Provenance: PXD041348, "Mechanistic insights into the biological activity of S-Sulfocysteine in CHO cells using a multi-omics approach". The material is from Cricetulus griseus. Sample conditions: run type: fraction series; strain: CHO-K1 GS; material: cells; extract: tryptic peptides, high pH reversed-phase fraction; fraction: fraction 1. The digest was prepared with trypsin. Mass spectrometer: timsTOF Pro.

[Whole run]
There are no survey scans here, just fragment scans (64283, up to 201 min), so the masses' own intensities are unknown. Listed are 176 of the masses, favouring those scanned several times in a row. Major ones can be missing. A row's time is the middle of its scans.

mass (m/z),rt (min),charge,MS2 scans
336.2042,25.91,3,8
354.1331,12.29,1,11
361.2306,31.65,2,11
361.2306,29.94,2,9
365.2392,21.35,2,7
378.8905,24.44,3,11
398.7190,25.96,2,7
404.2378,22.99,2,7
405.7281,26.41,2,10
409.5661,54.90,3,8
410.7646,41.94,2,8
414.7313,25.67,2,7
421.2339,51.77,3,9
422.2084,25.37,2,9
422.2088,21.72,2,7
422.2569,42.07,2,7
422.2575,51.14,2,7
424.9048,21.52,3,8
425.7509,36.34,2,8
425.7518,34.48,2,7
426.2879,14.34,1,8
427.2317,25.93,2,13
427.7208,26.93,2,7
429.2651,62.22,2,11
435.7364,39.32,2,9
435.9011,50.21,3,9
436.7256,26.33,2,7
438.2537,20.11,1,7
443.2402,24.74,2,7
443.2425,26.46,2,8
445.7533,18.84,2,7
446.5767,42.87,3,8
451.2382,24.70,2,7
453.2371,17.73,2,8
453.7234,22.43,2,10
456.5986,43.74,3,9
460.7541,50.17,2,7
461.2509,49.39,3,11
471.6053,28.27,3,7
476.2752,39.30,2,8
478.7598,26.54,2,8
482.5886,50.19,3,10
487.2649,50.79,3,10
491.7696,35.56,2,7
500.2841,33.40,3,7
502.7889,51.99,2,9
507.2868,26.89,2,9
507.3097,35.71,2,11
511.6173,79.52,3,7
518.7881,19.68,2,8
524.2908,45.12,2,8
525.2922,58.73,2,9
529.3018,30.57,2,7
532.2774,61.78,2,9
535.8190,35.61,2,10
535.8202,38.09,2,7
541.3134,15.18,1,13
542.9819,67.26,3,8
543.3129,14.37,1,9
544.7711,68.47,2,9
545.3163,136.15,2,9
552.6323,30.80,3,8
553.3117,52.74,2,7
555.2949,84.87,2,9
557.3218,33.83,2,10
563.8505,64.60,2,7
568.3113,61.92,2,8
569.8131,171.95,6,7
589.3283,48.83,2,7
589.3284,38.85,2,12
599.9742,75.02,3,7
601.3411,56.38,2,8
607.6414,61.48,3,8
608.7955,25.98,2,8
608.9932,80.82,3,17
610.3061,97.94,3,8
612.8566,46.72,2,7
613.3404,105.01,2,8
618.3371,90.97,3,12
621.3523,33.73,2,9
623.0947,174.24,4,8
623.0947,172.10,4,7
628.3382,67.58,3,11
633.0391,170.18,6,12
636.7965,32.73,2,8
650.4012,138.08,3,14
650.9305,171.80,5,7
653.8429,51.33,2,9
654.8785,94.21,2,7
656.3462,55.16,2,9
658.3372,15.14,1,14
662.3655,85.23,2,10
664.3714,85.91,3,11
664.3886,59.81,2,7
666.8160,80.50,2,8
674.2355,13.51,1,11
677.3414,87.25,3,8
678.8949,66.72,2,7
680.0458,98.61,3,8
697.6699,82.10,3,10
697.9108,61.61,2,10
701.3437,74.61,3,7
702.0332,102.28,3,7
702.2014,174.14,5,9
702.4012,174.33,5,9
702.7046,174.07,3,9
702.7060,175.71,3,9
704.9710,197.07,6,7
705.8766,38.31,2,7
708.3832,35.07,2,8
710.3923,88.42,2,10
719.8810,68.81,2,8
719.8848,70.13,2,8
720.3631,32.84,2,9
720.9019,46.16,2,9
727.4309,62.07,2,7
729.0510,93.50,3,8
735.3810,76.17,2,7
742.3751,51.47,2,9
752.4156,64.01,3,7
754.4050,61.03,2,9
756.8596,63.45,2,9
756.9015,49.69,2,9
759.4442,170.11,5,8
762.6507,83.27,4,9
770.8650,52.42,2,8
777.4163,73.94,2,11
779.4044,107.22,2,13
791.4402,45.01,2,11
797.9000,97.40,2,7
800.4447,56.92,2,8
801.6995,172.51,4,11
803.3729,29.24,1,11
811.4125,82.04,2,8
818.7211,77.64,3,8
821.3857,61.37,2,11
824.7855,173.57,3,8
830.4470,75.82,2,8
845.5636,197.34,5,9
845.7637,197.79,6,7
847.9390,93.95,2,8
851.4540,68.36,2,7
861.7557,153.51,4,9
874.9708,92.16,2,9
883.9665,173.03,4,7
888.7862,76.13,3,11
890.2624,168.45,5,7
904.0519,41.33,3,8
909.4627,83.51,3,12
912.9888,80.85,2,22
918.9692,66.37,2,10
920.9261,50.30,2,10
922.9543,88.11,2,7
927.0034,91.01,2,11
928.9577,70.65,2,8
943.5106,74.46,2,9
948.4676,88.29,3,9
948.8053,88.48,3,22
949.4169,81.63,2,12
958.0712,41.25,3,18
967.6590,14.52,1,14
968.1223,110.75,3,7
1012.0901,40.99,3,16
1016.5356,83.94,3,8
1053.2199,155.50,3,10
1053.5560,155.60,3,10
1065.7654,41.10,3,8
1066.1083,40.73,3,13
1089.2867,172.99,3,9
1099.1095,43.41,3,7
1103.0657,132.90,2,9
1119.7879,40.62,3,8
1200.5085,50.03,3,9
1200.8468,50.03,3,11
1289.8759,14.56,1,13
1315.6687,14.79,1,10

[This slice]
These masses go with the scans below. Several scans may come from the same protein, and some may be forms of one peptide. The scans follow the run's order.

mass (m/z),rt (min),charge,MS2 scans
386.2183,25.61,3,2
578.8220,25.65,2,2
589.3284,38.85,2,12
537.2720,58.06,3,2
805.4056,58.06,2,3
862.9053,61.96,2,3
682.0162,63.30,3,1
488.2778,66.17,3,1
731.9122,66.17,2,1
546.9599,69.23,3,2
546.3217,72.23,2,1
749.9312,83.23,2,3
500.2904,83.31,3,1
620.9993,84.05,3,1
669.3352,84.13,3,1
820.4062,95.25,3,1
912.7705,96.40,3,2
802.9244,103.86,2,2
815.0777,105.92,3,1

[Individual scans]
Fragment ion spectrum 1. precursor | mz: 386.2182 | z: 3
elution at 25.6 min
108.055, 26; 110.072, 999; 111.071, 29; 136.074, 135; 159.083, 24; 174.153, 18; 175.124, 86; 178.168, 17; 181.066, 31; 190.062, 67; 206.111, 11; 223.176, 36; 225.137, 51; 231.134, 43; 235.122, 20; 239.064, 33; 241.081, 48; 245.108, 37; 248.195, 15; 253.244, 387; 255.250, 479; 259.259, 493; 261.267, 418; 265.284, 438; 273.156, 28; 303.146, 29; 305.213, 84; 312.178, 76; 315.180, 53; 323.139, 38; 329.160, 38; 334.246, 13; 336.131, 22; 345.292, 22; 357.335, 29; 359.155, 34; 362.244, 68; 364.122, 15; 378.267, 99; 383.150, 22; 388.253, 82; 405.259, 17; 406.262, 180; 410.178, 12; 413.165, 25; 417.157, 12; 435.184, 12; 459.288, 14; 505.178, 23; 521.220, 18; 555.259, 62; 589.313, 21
Top hit: [TMTpro]-TPVQDHR
ID confidence: fairly high
Source protein: Microtubule-associated protein 1B isoform X2 (Map1b, A0A9J7GQS9)
Peak annotations: 110.072 = imm H | 305.213 = whole tag | 312.178 = y2 | 378.267 = a1 | 406.262 = b1 | 410.178 = y3-NH3 | 555.259 = y4

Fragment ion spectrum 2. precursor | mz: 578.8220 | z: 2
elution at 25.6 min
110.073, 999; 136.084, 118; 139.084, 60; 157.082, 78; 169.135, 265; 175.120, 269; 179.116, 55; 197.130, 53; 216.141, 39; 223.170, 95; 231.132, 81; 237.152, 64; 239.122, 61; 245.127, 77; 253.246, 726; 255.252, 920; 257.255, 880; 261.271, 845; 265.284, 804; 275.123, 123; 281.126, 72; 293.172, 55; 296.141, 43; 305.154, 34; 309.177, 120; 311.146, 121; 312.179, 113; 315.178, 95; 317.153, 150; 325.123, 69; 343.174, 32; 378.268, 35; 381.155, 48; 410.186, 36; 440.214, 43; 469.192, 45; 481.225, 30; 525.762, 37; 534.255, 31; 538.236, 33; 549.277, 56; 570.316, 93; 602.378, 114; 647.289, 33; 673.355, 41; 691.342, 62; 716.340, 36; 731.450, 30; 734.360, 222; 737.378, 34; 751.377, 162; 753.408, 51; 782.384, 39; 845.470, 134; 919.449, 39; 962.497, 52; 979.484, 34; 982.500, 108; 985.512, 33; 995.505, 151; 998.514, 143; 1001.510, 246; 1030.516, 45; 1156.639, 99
Top hit: [TMTpro]-TPVQDHR
ID confidence: fairly high
Source protein: Microtubule-associated protein 1B isoform X2 (Map1b, A0A9J7GQS9)
Peak annotations: 110.073 = imm H | 175.120 = y1 | 312.179 = y2 | 378.268 = a1 | 381.155 = int(QDH) | 410.186 = y3-NH3 | 440.214 = int(PVQD) | 538.236 = y4-NH3 | 570.316 = precursor-NH3^2 | 602.378 = b3 | 734.360 = y6-NH3 | 751.377 = y6 | 845.470 = b5 | 1156.639 = precursor

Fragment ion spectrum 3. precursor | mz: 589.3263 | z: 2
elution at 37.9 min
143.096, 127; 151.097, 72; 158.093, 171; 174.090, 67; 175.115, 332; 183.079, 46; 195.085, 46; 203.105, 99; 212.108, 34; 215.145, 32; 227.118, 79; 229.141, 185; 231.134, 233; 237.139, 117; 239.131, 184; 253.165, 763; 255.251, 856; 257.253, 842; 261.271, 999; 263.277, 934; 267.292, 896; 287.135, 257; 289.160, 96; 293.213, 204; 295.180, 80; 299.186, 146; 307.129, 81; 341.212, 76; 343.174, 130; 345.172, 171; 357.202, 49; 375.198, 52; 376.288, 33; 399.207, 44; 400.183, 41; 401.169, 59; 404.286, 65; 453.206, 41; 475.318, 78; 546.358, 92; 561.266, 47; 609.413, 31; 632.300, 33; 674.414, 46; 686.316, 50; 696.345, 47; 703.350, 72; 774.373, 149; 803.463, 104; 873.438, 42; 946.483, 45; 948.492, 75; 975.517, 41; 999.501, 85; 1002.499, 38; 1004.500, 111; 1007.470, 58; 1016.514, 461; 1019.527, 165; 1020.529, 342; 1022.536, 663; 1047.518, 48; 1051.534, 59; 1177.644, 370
Top hit: [TMTpro]-VAAQEAER
ID confidence: fairly high
Source protein: Methylthioribose-1-phosphate isomerase (Mri1, G3HCZ4)
Peak annotations: 158.093 = y1-NH3 | 287.135 = y2-NH3 | 375.198 = y3 | 376.288 = a1 | 404.286 = b1 | 475.318 = b2 | 546.358 = b3 | 632.300 = y5 | 674.414 = b4 | 686.316 = y6-NH3 | 774.373 = y7 | 803.463 = b5 | 1177.644 = precursor

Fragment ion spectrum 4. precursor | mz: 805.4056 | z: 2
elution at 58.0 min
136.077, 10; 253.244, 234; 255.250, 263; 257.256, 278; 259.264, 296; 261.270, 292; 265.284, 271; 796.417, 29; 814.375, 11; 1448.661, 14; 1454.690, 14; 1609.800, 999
Top hit: [TMTpro]-DAYC[Carbamidomethyl]SEEK[TMTpro]
ID confidence: low
Source protein: Microtubule-associated protein 1B isoform X2 (Map1b, A0A9J7GQS9), if the peptide is right
Peak annotations: 136.077 = imm Y | 814.375 = b4 | 1609.800 = precursor

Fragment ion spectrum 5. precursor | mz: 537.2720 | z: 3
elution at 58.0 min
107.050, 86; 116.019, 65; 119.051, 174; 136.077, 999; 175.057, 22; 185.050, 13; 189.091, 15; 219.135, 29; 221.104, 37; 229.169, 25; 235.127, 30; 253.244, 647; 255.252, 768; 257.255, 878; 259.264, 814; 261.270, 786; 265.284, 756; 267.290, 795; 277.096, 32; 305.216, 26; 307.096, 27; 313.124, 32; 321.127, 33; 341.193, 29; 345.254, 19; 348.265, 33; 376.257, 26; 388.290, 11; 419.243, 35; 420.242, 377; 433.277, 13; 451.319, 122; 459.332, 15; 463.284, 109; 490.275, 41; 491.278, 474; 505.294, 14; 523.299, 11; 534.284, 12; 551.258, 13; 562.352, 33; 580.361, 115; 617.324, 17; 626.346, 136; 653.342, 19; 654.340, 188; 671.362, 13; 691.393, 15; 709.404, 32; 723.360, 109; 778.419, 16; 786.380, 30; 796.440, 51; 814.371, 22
Top hit: [TMTpro]-DAYC[Carbamidomethyl]SEEK[TMTpro]
ID confidence: high
Source protein: Microtubule-associated protein 1B isoform X2 (Map1b, A0A9J7GQS9)
Peak annotations: 136.077 = imm Y | 305.216 = whole tag | 420.242 = b1 | 451.319 = y1 | 463.284 = a2 | 491.278 = b2 | 551.258 = y6-H2O^2 | 562.352 = y2-H2O | 580.361 = y2 | 626.346 = a3 | 654.340 = b3 | 691.393 = y3-H2O | 709.404 = y3 | 778.419 = y4-H2O | 786.380 = a4 | 796.440 = y4 | 814.371 = b4

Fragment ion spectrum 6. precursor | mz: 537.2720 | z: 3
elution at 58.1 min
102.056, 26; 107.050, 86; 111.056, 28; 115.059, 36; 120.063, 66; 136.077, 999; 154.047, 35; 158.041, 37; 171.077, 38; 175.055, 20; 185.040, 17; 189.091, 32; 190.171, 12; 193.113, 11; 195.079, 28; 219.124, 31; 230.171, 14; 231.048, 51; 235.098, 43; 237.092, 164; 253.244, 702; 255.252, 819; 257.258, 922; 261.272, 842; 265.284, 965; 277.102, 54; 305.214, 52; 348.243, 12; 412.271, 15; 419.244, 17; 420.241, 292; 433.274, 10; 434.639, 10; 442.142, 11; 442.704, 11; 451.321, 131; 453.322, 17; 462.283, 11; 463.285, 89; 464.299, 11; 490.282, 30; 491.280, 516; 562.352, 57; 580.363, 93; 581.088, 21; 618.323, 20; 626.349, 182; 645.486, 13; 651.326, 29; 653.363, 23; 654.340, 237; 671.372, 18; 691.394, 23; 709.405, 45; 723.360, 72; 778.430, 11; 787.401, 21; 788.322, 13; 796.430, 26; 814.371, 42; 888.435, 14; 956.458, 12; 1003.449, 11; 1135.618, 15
The same precursor as scan 5 and at about the same time. Recurring here: scan 5's b1, b2, b3, b4, y1, y2, y3 and y4.
Top hit: [TMTpro]-DAYC[Carbamidomethyl]SEEK[TMTpro]
ID confidence: high
Source protein: Microtubule-associated protein 1B isoform X2 (Map1b, A0A9J7GQS9)
Peak annotations: 102.056 = imm E | 136.077 = imm Y | 305.214 = whole tag | 420.241 = b1 | 451.321 = y1 | 463.285 = a2 | 491.280 = b2 | 562.352 = y2-H2O | 580.363 = y2 | 626.349 = a3 | 654.340 = b3 | 691.394 = y3-H2O | 709.405 = y3 | 778.430 = y4-H2O | 796.430 = y4 | 814.371 = b4 | 956.458 = y5

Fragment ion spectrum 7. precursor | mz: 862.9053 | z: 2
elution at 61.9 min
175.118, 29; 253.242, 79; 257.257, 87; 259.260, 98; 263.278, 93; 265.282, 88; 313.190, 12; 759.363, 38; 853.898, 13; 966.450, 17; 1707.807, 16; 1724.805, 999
Top hit: [TMTpro]-SGSEWDSPSPSER
ID confidence: low
Source protein: Protein prune homolog 2 (LOC100767704, A0A9J7JK96), if the peptide is right
Peak annotations: 175.118 = y1 | 759.363 = y7 | 853.898 = precursor-H2O^2 | 966.450 = b6 | 1724.805 = precursor

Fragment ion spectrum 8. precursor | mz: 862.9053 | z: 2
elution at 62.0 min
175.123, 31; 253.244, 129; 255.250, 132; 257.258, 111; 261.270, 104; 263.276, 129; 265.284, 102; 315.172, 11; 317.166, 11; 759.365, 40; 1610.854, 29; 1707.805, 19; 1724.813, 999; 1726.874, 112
Top hit: [TMTpro]-SGSEWDSPSPSER
ID confidence: low
Source protein: Protein prune homolog 2 (LOC100767704, A0A9J7JK96), if the peptide is right
Peak annotations: 759.365 = y7 | 1724.813 = precursor

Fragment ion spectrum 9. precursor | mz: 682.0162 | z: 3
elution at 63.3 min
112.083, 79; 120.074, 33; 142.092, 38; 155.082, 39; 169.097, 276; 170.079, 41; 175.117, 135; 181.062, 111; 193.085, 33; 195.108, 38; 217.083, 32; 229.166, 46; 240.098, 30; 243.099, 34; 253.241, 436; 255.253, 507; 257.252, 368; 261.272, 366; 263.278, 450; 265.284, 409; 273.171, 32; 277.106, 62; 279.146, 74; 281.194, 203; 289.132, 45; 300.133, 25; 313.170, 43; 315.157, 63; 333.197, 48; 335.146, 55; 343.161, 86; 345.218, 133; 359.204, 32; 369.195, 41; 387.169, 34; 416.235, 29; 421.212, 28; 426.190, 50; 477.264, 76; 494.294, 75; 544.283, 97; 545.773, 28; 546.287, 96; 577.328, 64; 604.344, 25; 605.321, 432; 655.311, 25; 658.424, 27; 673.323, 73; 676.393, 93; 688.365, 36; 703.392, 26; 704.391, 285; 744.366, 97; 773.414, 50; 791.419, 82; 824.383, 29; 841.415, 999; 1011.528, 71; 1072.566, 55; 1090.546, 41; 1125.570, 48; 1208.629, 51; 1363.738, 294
Top hit: [TMTpro]-GDQVSQNGLPAEQGSPR
ID confidence: high
Source protein: Spectrin beta chain (Sptbn1, A0A8C2QCP7)
Peak annotations: 175.117 = y1 | 300.133 = int(QNG) | 343.161 = int(DQV) | 359.204 = y3 | 421.212 = y8^2 | 477.264 = b2 | 544.283 = y5 | 577.328 = a3 | 605.321 = b3 | 655.311 = y6-H2O | 673.323 = y6 | 676.393 = a4 | 704.391 = b4 | 744.366 = y7 | 773.414 = b5-H2O | 791.419 = b5 | 824.383 = y8-NH3 | 841.415 = y8 | 1011.528 = y10 | 1090.546 = b8 | 1125.570 = y11

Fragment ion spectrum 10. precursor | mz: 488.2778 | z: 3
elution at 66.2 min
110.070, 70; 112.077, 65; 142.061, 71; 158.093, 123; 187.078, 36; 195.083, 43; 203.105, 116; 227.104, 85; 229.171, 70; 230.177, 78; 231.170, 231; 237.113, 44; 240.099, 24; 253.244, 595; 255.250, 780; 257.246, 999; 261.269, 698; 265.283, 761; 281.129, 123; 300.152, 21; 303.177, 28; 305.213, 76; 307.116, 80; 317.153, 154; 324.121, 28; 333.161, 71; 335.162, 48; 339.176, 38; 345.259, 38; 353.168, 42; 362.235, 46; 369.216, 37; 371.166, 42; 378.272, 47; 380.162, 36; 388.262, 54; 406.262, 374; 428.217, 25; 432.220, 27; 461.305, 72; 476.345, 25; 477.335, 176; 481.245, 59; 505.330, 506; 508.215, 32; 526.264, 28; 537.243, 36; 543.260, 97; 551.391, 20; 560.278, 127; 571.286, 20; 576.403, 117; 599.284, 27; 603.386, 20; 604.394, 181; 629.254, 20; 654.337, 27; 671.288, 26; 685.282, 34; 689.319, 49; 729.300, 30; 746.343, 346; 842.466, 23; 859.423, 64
Top hit: [TMTpro]-TVVIGEQEQR
ID confidence: high
Source protein: Protein prune homolog 2 (LOC100767704, A0A9J7JK96)
Peak annotations: 158.093 = y1-NH3 | 303.177 = y2 | 305.213 = whole tag | 406.262 = b1 | 428.217 = int(IGEQ) | 432.220 = y3 | 477.335 = a2 | 505.330 = b2 | 560.278 = y4 | 576.403 = a3 | 604.394 = b3 | 689.319 = y5 | 746.343 = y6 | 859.423 = y7

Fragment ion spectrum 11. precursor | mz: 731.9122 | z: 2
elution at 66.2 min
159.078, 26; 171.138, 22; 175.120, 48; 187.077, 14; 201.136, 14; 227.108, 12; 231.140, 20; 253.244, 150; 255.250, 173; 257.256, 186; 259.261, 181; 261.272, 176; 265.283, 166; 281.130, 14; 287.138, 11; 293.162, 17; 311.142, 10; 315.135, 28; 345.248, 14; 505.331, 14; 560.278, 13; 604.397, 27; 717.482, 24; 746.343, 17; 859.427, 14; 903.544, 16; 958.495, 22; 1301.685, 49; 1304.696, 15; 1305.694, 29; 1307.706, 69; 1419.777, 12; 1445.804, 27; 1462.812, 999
Same neutral mass as scan 10, at another charge and at about the same time. Recurring here: scan 10's b2, b3, y4, y6 and y7.
Top hit: [TMTpro]-TVVIGEQEQR
ID confidence: fairly high
Source protein: Protein prune homolog 2 (LOC100767704, A0A9J7JK96)
Peak annotations: 175.120 = y1 | 505.331 = b2 | 560.278 = y4 | 604.397 = b3 | 717.482 = b4 | 746.343 = y6 | 859.427 = y7 | 903.544 = b6 | 958.495 = y8 | 1462.812 = precursor

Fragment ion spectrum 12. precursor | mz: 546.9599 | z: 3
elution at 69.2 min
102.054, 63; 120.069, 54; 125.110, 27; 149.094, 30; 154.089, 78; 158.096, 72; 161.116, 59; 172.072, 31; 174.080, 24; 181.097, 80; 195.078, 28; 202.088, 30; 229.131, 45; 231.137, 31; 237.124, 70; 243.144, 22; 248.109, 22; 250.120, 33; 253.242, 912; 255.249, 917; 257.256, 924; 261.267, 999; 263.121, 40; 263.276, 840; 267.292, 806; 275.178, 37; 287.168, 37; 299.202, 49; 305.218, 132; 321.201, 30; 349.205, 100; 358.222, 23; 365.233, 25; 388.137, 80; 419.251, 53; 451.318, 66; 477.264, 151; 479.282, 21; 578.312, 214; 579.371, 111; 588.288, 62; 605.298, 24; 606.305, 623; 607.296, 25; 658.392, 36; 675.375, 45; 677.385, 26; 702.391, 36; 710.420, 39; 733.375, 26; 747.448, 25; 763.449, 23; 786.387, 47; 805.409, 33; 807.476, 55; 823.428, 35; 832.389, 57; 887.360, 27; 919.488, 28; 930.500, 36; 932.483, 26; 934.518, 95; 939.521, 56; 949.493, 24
Top hit: [TMTpro]-DGEPEPMQK[TMTpro]
ID confidence: high
Source protein: Retinoblastoma-binding protein 5 (Rbbp5, G3HAX2)
Peak annotations: 102.054 = imm E | 451.318 = y1 | 477.264 = b2 | 578.312 = a3 | 579.371 = y2 | 588.288 = b3-H2O | 606.305 = b3 | 710.420 = y3 | 807.476 = y4 | 832.389 = b5 | 919.488 = y5-NH3

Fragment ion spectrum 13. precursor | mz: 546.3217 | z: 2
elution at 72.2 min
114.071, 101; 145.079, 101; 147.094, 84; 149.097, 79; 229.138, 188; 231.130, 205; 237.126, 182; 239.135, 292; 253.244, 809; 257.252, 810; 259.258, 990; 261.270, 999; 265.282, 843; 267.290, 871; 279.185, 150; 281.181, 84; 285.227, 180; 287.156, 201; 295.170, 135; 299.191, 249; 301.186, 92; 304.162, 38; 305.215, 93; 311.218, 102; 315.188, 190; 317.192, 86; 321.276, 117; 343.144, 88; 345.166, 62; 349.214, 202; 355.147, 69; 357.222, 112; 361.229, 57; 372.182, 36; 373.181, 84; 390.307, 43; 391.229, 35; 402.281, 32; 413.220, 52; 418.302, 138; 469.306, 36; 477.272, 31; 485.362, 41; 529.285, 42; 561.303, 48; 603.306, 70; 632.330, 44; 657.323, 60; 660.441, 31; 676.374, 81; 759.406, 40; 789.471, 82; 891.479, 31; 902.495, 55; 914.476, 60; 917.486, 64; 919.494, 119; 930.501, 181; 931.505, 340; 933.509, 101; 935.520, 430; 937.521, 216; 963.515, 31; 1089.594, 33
Top hit: [TMTpro]-LAGIEER
ID confidence: fairly high
Source protein: Spectrin beta chain (Sptbn1, A0A8C2QCP7)
Peak annotations: 304.162 = y2 | 305.215 = whole tag | 390.307 = a1 | 418.302 = b1 | 603.306 = y5 | 657.323 = y6-NH3

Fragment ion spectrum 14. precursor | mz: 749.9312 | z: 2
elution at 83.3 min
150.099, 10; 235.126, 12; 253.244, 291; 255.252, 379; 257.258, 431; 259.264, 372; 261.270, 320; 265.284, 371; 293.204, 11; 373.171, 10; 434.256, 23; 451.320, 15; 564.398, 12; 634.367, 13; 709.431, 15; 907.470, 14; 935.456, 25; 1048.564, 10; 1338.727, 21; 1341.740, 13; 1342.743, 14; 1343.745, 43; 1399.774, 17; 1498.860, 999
Top hit: [TMTpro]-ELSDGEIK[TMTpro]
ID confidence: fairly high
Source protein: Protein prune homolog 2 (LOC100767704, A0A9J7JK96)
Peak annotations: 434.256 = b1 | 451.320 = y1 | 564.398 = y2 | 634.367 = b3 | 907.470 = a6 | 935.456 = b6 | 1048.564 = b7 | 1498.860 = precursor

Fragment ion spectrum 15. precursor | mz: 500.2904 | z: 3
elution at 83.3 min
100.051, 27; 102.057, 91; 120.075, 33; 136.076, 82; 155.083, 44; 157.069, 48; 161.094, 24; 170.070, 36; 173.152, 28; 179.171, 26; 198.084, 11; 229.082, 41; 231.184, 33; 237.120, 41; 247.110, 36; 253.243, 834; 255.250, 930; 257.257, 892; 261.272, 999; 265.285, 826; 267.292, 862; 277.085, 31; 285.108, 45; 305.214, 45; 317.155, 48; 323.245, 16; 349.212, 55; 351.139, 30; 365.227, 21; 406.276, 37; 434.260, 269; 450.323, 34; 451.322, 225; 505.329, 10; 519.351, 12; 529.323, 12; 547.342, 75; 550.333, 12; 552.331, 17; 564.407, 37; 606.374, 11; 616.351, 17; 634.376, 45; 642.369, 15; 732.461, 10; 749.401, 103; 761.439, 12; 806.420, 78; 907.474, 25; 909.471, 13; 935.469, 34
The same neutral mass as scan 14, in a different charge state and at about the same time. Shared peaks include that scan's b1, b3, b6, y1 and y2.
Top hit: [TMTpro]-ELSDGEIK[TMTpro]
ID confidence: fairly high
Source protein: Protein prune homolog 2 (LOC100767704, A0A9J7JK96)
Peak annotations: 102.057 = imm E | 305.214 = whole tag | 434.260 = b1 | 451.322 = y1 | 519.351 = a2 | 547.342 = b2 | 564.407 = y2 | 606.374 = a3 | 634.376 = b3 | 732.461 = y4-H2O | 749.401 = b4 | 806.420 = b5 | 907.474 = a6 | 935.469 = b6

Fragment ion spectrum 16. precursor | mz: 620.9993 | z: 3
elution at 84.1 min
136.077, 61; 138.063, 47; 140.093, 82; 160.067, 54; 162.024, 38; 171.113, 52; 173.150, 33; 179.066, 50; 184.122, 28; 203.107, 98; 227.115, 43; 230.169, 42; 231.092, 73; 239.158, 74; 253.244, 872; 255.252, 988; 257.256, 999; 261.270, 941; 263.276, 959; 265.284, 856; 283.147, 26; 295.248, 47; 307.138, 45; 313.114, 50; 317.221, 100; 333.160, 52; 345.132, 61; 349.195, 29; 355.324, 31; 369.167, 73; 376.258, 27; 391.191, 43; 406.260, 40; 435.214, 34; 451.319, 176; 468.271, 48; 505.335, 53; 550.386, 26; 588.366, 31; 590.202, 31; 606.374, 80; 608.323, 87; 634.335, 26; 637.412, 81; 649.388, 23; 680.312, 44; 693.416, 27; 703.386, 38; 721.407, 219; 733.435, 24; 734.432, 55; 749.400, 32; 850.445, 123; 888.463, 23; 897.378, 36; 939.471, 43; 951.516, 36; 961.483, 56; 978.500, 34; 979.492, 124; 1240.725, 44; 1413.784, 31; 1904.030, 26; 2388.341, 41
Top hit: [TMTpro]-TVTDEEMNSVK[TMTpro]
ID confidence: fairly high
Source protein: Ubiquitin carboxyl-terminal hydrolase 28 (Usp28, A0A9J7JN87)
Peak annotations: 406.260 = b1 | 451.319 = y1 | 505.335 = b2 | 550.386 = y2 | 588.366 = b3-H2O | 606.374 = b3 | 637.412 = y3 | 703.386 = b4-H2O | 721.407 = b4 | 734.432 = y4-NH3 | 850.445 = b5 | 961.483 = b6-H2O | 979.492 = b6

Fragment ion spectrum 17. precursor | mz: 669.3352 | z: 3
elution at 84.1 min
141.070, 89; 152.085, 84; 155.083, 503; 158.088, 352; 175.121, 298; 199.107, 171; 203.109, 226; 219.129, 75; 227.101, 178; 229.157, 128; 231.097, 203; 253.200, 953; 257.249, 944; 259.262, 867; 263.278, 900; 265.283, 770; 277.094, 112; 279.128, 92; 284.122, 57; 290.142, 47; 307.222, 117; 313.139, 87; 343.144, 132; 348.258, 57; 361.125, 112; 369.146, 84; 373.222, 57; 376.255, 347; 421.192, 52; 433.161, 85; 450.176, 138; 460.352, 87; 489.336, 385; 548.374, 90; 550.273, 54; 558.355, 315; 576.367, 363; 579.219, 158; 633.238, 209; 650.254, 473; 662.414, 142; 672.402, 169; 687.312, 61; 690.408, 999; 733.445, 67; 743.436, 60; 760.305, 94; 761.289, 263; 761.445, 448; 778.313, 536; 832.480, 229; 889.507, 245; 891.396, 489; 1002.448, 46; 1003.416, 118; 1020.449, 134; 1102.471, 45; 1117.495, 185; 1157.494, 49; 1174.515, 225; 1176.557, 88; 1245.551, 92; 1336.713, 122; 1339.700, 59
Top hit: [TMTpro]-ALSNAAGPELQAEC[Carbamidomethyl]DR
ID confidence: high
Source protein: Poly [ADP-ribose] polymerase (Parp14, A0A9J7FTT6)
Peak annotations: 155.083 = int(GP) | 175.121 = y1 | 199.107 = int(PE-CO) | 227.101 = int(PE) | 284.122 = int(GPE) | 290.142 = y2 | 348.258 = a1 | 376.255 = b1 | 450.176 = y3 | 489.336 = b2 | 548.374 = a3 | 558.355 = b3-H2O | 576.367 = b3 | 579.219 = y4 | 633.238 = y5-NH3 | 650.254 = y5 | 662.414 = a4 | 672.402 = b4-H2O | 690.408 = b4 | 743.436 = b5-H2O | 760.305 = y6-H2O | 761.289 = y6-NH3 | 761.445 = b5 | 778.313 = y6 | 832.480 = b6 | 889.507 = b7 | 891.396 = y7 | 1003.416 = y8-NH3 | 1020.449 = y8 | 1117.495 = y9 | 1157.494 = y10-NH3 | 1174.515 = y10 | 1245.551 = y11 | 1339.700 = b11-NH3

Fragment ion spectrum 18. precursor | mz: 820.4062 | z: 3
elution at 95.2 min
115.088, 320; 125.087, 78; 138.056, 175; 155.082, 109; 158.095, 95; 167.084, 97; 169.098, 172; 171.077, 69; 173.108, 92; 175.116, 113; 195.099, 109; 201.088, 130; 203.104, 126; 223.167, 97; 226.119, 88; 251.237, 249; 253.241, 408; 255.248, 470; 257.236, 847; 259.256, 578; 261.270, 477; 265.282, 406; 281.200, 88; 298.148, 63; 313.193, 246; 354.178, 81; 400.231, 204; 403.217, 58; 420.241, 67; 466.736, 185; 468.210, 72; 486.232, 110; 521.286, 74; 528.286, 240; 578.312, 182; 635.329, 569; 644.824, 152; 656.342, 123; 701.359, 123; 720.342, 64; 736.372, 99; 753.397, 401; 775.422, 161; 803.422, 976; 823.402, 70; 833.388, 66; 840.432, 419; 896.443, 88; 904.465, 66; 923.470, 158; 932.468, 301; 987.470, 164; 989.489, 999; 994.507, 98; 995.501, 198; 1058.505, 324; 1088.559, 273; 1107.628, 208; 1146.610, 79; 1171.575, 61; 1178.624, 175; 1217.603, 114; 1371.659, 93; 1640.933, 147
Top hit: [TMTpro]-DTGGPAEGVEALAM[Oxidation]SPQQPQR
ID confidence: high
Source protein: Protein prune homolog 2 (LOC100767704, A0A9J7JK96)
Peak annotations: 155.082 = int(GP) | 158.095 = y1-NH3 | 169.098 = int(PA) | 175.116 = y1 | 201.088 = int(AE) | 226.119 = int(PQ) | 354.178 = int(PQQ) | 400.231 = y3 | 420.241 = b1 | 521.286 = b2 | 528.286 = y4 | 578.312 = b3 | 635.329 = b4 | 656.342 = y5 | 736.372 = y6-NH3 | 753.397 = y6 | 775.422 = a6 | 803.422 = b6 | 823.402 = y7-NH3 | 840.432 = y7 | 904.465 = a7 | 923.470 = y8-CH4SO | 932.468 = b7 | 987.470 = y8 | 989.489 = b8 | 994.507 = y9-CH4SO | 1058.505 = y9 | 1088.559 = b9 | 1171.575 = y10 | 1178.624 = y11-CH4SO | 1217.603 = b10 | 1371.659 = y12

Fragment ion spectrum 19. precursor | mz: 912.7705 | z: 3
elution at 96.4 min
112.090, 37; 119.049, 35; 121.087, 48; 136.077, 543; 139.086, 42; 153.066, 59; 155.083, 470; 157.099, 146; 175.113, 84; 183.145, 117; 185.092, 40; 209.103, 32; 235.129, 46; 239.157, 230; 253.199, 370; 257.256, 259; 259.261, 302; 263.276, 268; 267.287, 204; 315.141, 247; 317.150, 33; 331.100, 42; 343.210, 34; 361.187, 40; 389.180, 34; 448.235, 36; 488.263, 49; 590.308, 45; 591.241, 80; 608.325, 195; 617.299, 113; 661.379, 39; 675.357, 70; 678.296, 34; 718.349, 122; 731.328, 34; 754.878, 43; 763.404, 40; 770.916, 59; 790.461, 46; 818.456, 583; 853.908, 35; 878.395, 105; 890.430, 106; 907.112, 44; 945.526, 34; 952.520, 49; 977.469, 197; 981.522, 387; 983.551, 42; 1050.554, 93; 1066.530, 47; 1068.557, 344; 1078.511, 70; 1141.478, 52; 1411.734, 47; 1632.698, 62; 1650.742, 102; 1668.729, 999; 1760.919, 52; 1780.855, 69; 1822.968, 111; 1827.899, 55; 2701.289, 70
Top hit: [TMTpro]-ESSPLYSPGFSDSTSATTENAAGR
ID confidence: fairly high
Source protein: Microtubule-associated protein 1B isoform X2 (Map1b, A0A9J7GQS9)
Peak annotations: 136.077 = imm Y | 155.083 = int(PG) | 157.099 = int(SP-CO) | 185.092 = int(SP) | 389.180 = int(SPGF) | 488.263 = y5 | 590.308 = b3-H2O | 591.241 = int(PGFSDS) | 608.325 = b3 | 617.299 = y6 | 718.349 = y7 | 790.461 = a5 | 818.456 = b5 | 878.395 = y18^2 | 890.430 = y9 | 977.469 = y10 | 981.522 = b6 | 1050.554 = b7-H2O | 1068.557 = b7 | 1078.511 = y11 | 1650.742 = y17-H2O | 1668.729 = y17

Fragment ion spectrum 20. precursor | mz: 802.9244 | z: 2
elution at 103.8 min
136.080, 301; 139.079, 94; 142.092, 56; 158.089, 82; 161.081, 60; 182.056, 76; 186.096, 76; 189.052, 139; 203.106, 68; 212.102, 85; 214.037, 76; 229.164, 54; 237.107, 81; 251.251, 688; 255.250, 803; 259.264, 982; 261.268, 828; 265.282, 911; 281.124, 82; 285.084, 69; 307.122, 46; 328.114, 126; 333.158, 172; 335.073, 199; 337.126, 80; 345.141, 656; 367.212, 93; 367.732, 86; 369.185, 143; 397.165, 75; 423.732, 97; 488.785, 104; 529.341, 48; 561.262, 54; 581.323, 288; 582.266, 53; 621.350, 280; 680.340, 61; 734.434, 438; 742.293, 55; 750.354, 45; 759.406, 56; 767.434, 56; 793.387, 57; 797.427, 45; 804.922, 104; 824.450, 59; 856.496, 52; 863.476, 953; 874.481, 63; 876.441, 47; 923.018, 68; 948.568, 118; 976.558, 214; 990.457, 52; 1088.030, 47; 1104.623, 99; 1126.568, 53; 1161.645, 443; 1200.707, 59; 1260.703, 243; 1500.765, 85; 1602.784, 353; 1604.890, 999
Top hit: [TMTpro]-TTNIELQGVPND
ID confidence: high
Source protein: Retinoblastoma-binding protein 5 (Rbbp5, G3HAX2)
Peak annotations: 328.114 = y3-NH3 | 345.141 = y3 | 621.350 = b3 | 734.434 = b4 | 863.476 = b5 | 948.568 = a6 | 976.558 = b6 | 1104.623 = b7 | 1161.645 = b8 | 1260.703 = b9

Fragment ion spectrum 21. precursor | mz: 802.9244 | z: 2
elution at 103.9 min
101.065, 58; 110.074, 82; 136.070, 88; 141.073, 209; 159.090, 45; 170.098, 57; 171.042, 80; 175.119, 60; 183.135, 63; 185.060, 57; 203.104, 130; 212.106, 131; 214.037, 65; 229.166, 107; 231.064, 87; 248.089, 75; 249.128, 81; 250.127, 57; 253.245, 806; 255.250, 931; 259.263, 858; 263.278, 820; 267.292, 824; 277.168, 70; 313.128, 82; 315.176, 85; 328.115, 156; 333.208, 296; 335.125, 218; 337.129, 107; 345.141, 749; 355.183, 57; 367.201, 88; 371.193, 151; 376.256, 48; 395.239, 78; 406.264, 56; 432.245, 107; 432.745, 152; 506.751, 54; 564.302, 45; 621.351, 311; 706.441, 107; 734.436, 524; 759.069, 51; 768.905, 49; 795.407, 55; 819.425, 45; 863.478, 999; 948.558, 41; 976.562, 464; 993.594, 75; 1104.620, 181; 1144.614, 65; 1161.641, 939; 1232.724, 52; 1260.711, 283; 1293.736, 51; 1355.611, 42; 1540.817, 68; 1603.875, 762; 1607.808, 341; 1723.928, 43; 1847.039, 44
Same precursor as scan 20 and at about the same time. Recurring here: that scan's b3, b4, b5, b6, b7, b8, b9 and y3.
Top hit: [TMTpro]-TTNIELQGVPND
ID confidence: high
Source protein: Retinoblastoma-binding protein 5 (Rbbp5, G3HAX2)
Peak annotations: 231.064 = y2-NH3 | 248.089 = y2 | 328.115 = y3-NH3 | 345.141 = y3 | 371.193 = int(ELQ) | 406.264 = b1 | 621.351 = b3 | 706.441 = a4 | 734.436 = b4 | 863.478 = b5 | 976.562 = b6 | 1104.620 = b7 | 1144.614 = b8-NH3 | 1161.641 = b8 | 1260.711 = b9

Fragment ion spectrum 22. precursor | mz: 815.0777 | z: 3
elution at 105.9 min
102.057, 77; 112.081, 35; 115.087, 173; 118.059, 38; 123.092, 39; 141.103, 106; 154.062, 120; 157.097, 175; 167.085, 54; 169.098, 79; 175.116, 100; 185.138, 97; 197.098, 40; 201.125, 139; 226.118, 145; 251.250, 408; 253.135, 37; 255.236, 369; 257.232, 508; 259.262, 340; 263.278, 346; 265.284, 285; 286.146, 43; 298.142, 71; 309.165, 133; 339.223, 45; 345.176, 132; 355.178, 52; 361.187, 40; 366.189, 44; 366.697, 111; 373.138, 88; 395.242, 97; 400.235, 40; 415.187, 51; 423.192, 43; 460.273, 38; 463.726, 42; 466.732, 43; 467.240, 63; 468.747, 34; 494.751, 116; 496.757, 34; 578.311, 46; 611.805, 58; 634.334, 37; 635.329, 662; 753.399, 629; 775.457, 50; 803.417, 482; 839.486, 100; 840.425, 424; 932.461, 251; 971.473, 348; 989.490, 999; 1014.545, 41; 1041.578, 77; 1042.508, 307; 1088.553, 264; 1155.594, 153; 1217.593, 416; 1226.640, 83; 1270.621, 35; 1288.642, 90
Relative to scan 18, the neutral mass is about 15.99 Da lighter. The peaks in common include that scan's b7, b8, b9, b10, y1, y3, y6 and y7. Moved by the same mass: that scan's y8 to 971.473, y9 to 1042.508, y10 to 1155.594.
Top hit: [TMTpro]-DTGGPAEGVEALAMSPQQPQR
ID confidence: high
Source protein: Protein prune homolog 2 (LOC100767704, A0A9J7JK96)
Peak annotations: 141.103 = int(PA-CO) | 157.097 = int(GV) | 169.098 = int(PA) | 175.116 = y1 | 226.118 = int(PQ) | 286.146 = y2-NH3 | 298.142 = int(PAE) | 400.235 = y3 | 578.311 = b3 | 635.329 = b4 | 753.399 = y6 | 803.417 = b6 | 840.425 = y7 | 932.461 = b7 | 971.473 = y8 | 989.490 = b8 | 1042.508 = y9 | 1088.553 = b9 | 1155.594 = y10 | 1217.593 = b10 | 1226.640 = y11 | 1270.621 = b11-H2O | 1288.642 = b11

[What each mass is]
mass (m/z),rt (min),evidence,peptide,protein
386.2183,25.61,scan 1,[TMTpro]-TPVQDHR,Map1b
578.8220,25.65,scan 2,[TMTpro]-TPVQDHR,Map1b
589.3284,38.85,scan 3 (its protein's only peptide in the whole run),[TMTpro]-VAAQEAER,Mri1 (rests on one peptide)
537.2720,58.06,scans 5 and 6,[TMTpro]-DAYC[Carbamidomethyl]SEEK[TMTpro],Map1b
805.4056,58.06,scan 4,[TMTpro]-DAYC[Carbamidomethyl]SEEK[TMTpro] (uncertain),"Map1b, if the peptide is right"
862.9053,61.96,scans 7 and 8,[TMTpro]-SGSEWDSPSPSER (uncertain),"Protein prune homolog 2 (A0A9J7JK96), if the peptide is right"
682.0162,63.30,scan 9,[TMTpro]-GDQVSQNGLPAEQGSPR,Sptbn1
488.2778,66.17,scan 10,[TMTpro]-TVVIGEQEQR,Protein prune homolog 2 (A0A9J7JK96)
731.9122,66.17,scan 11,[TMTpro]-TVVIGEQEQR,Protein prune homolog 2 (A0A9J7JK96)
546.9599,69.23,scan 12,[TMTpro]-DGEPEPMQK[TMTpro],Rbbp5
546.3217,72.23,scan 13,[TMTpro]-LAGIEER,Sptbn1
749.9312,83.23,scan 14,[TMTpro]-ELSDGEIK[TMTpro],Protein prune homolog 2 (A0A9J7JK96)
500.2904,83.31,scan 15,[TMTpro]-ELSDGEIK[TMTpro],Protein prune homolog 2 (A0A9J7JK96)
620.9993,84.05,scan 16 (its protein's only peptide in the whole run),[TMTpro]-TVTDEEMNSVK[TMTpro],Usp28 (rests on one peptide)
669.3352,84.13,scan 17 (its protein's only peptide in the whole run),[TMTpro]-ALSNAAGPELQAEC[Carbamidomethyl]DR,Parp14 (rests on one peptide)
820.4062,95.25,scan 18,[TMTpro]-DTGGPAEGVEALAM[Oxidation]SPQQPQR,Protein prune homolog 2 (A0A9J7JK96)
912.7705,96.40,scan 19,[TMTpro]-ESSPLYSPGFSDSTSATTENAAGR,Map1b
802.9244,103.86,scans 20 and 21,[TMTpro]-TTNIELQGVPND,Rbbp5
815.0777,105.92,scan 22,[TMTpro]-DTGGPAEGVEALAMSPQQPQR,Protein prune homolog 2 (A0A9J7JK96)

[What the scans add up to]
- Scans 1, 2, 5, 6 and 19: 3 peptides of Microtubule-associated protein 1B isoform X2 (Map1b, A0A9J7GQS9). These scans cover residues 1260-1267, 1665-1671 and 1823-1846 of its 2499 residues. Scan 4 may belong here too.
- Scans 9 and 13: 2 peptides of Spectrin beta chain (Sptbn1, A0A8C2QCP7). These scans cover residues 824-830 and 2123-2139 of its 2363 residues.
- Scans 10, 11, 14, 15, 18 and 22: 3 peptides of Protein prune homolog 2 (LOC100767704, A0A9J7JK96). These scans cover residues 233-240, 997-1017 and 2864-2873 of its 3083 residues. Scans 7 and 8 may belong here too.
- Scans 12, 20 and 21: 2 peptides of Retinoblastoma-binding protein 5 (Rbbp5, G3HAX2). These scans cover residues 236-244 and 454-465 of its 538 residues.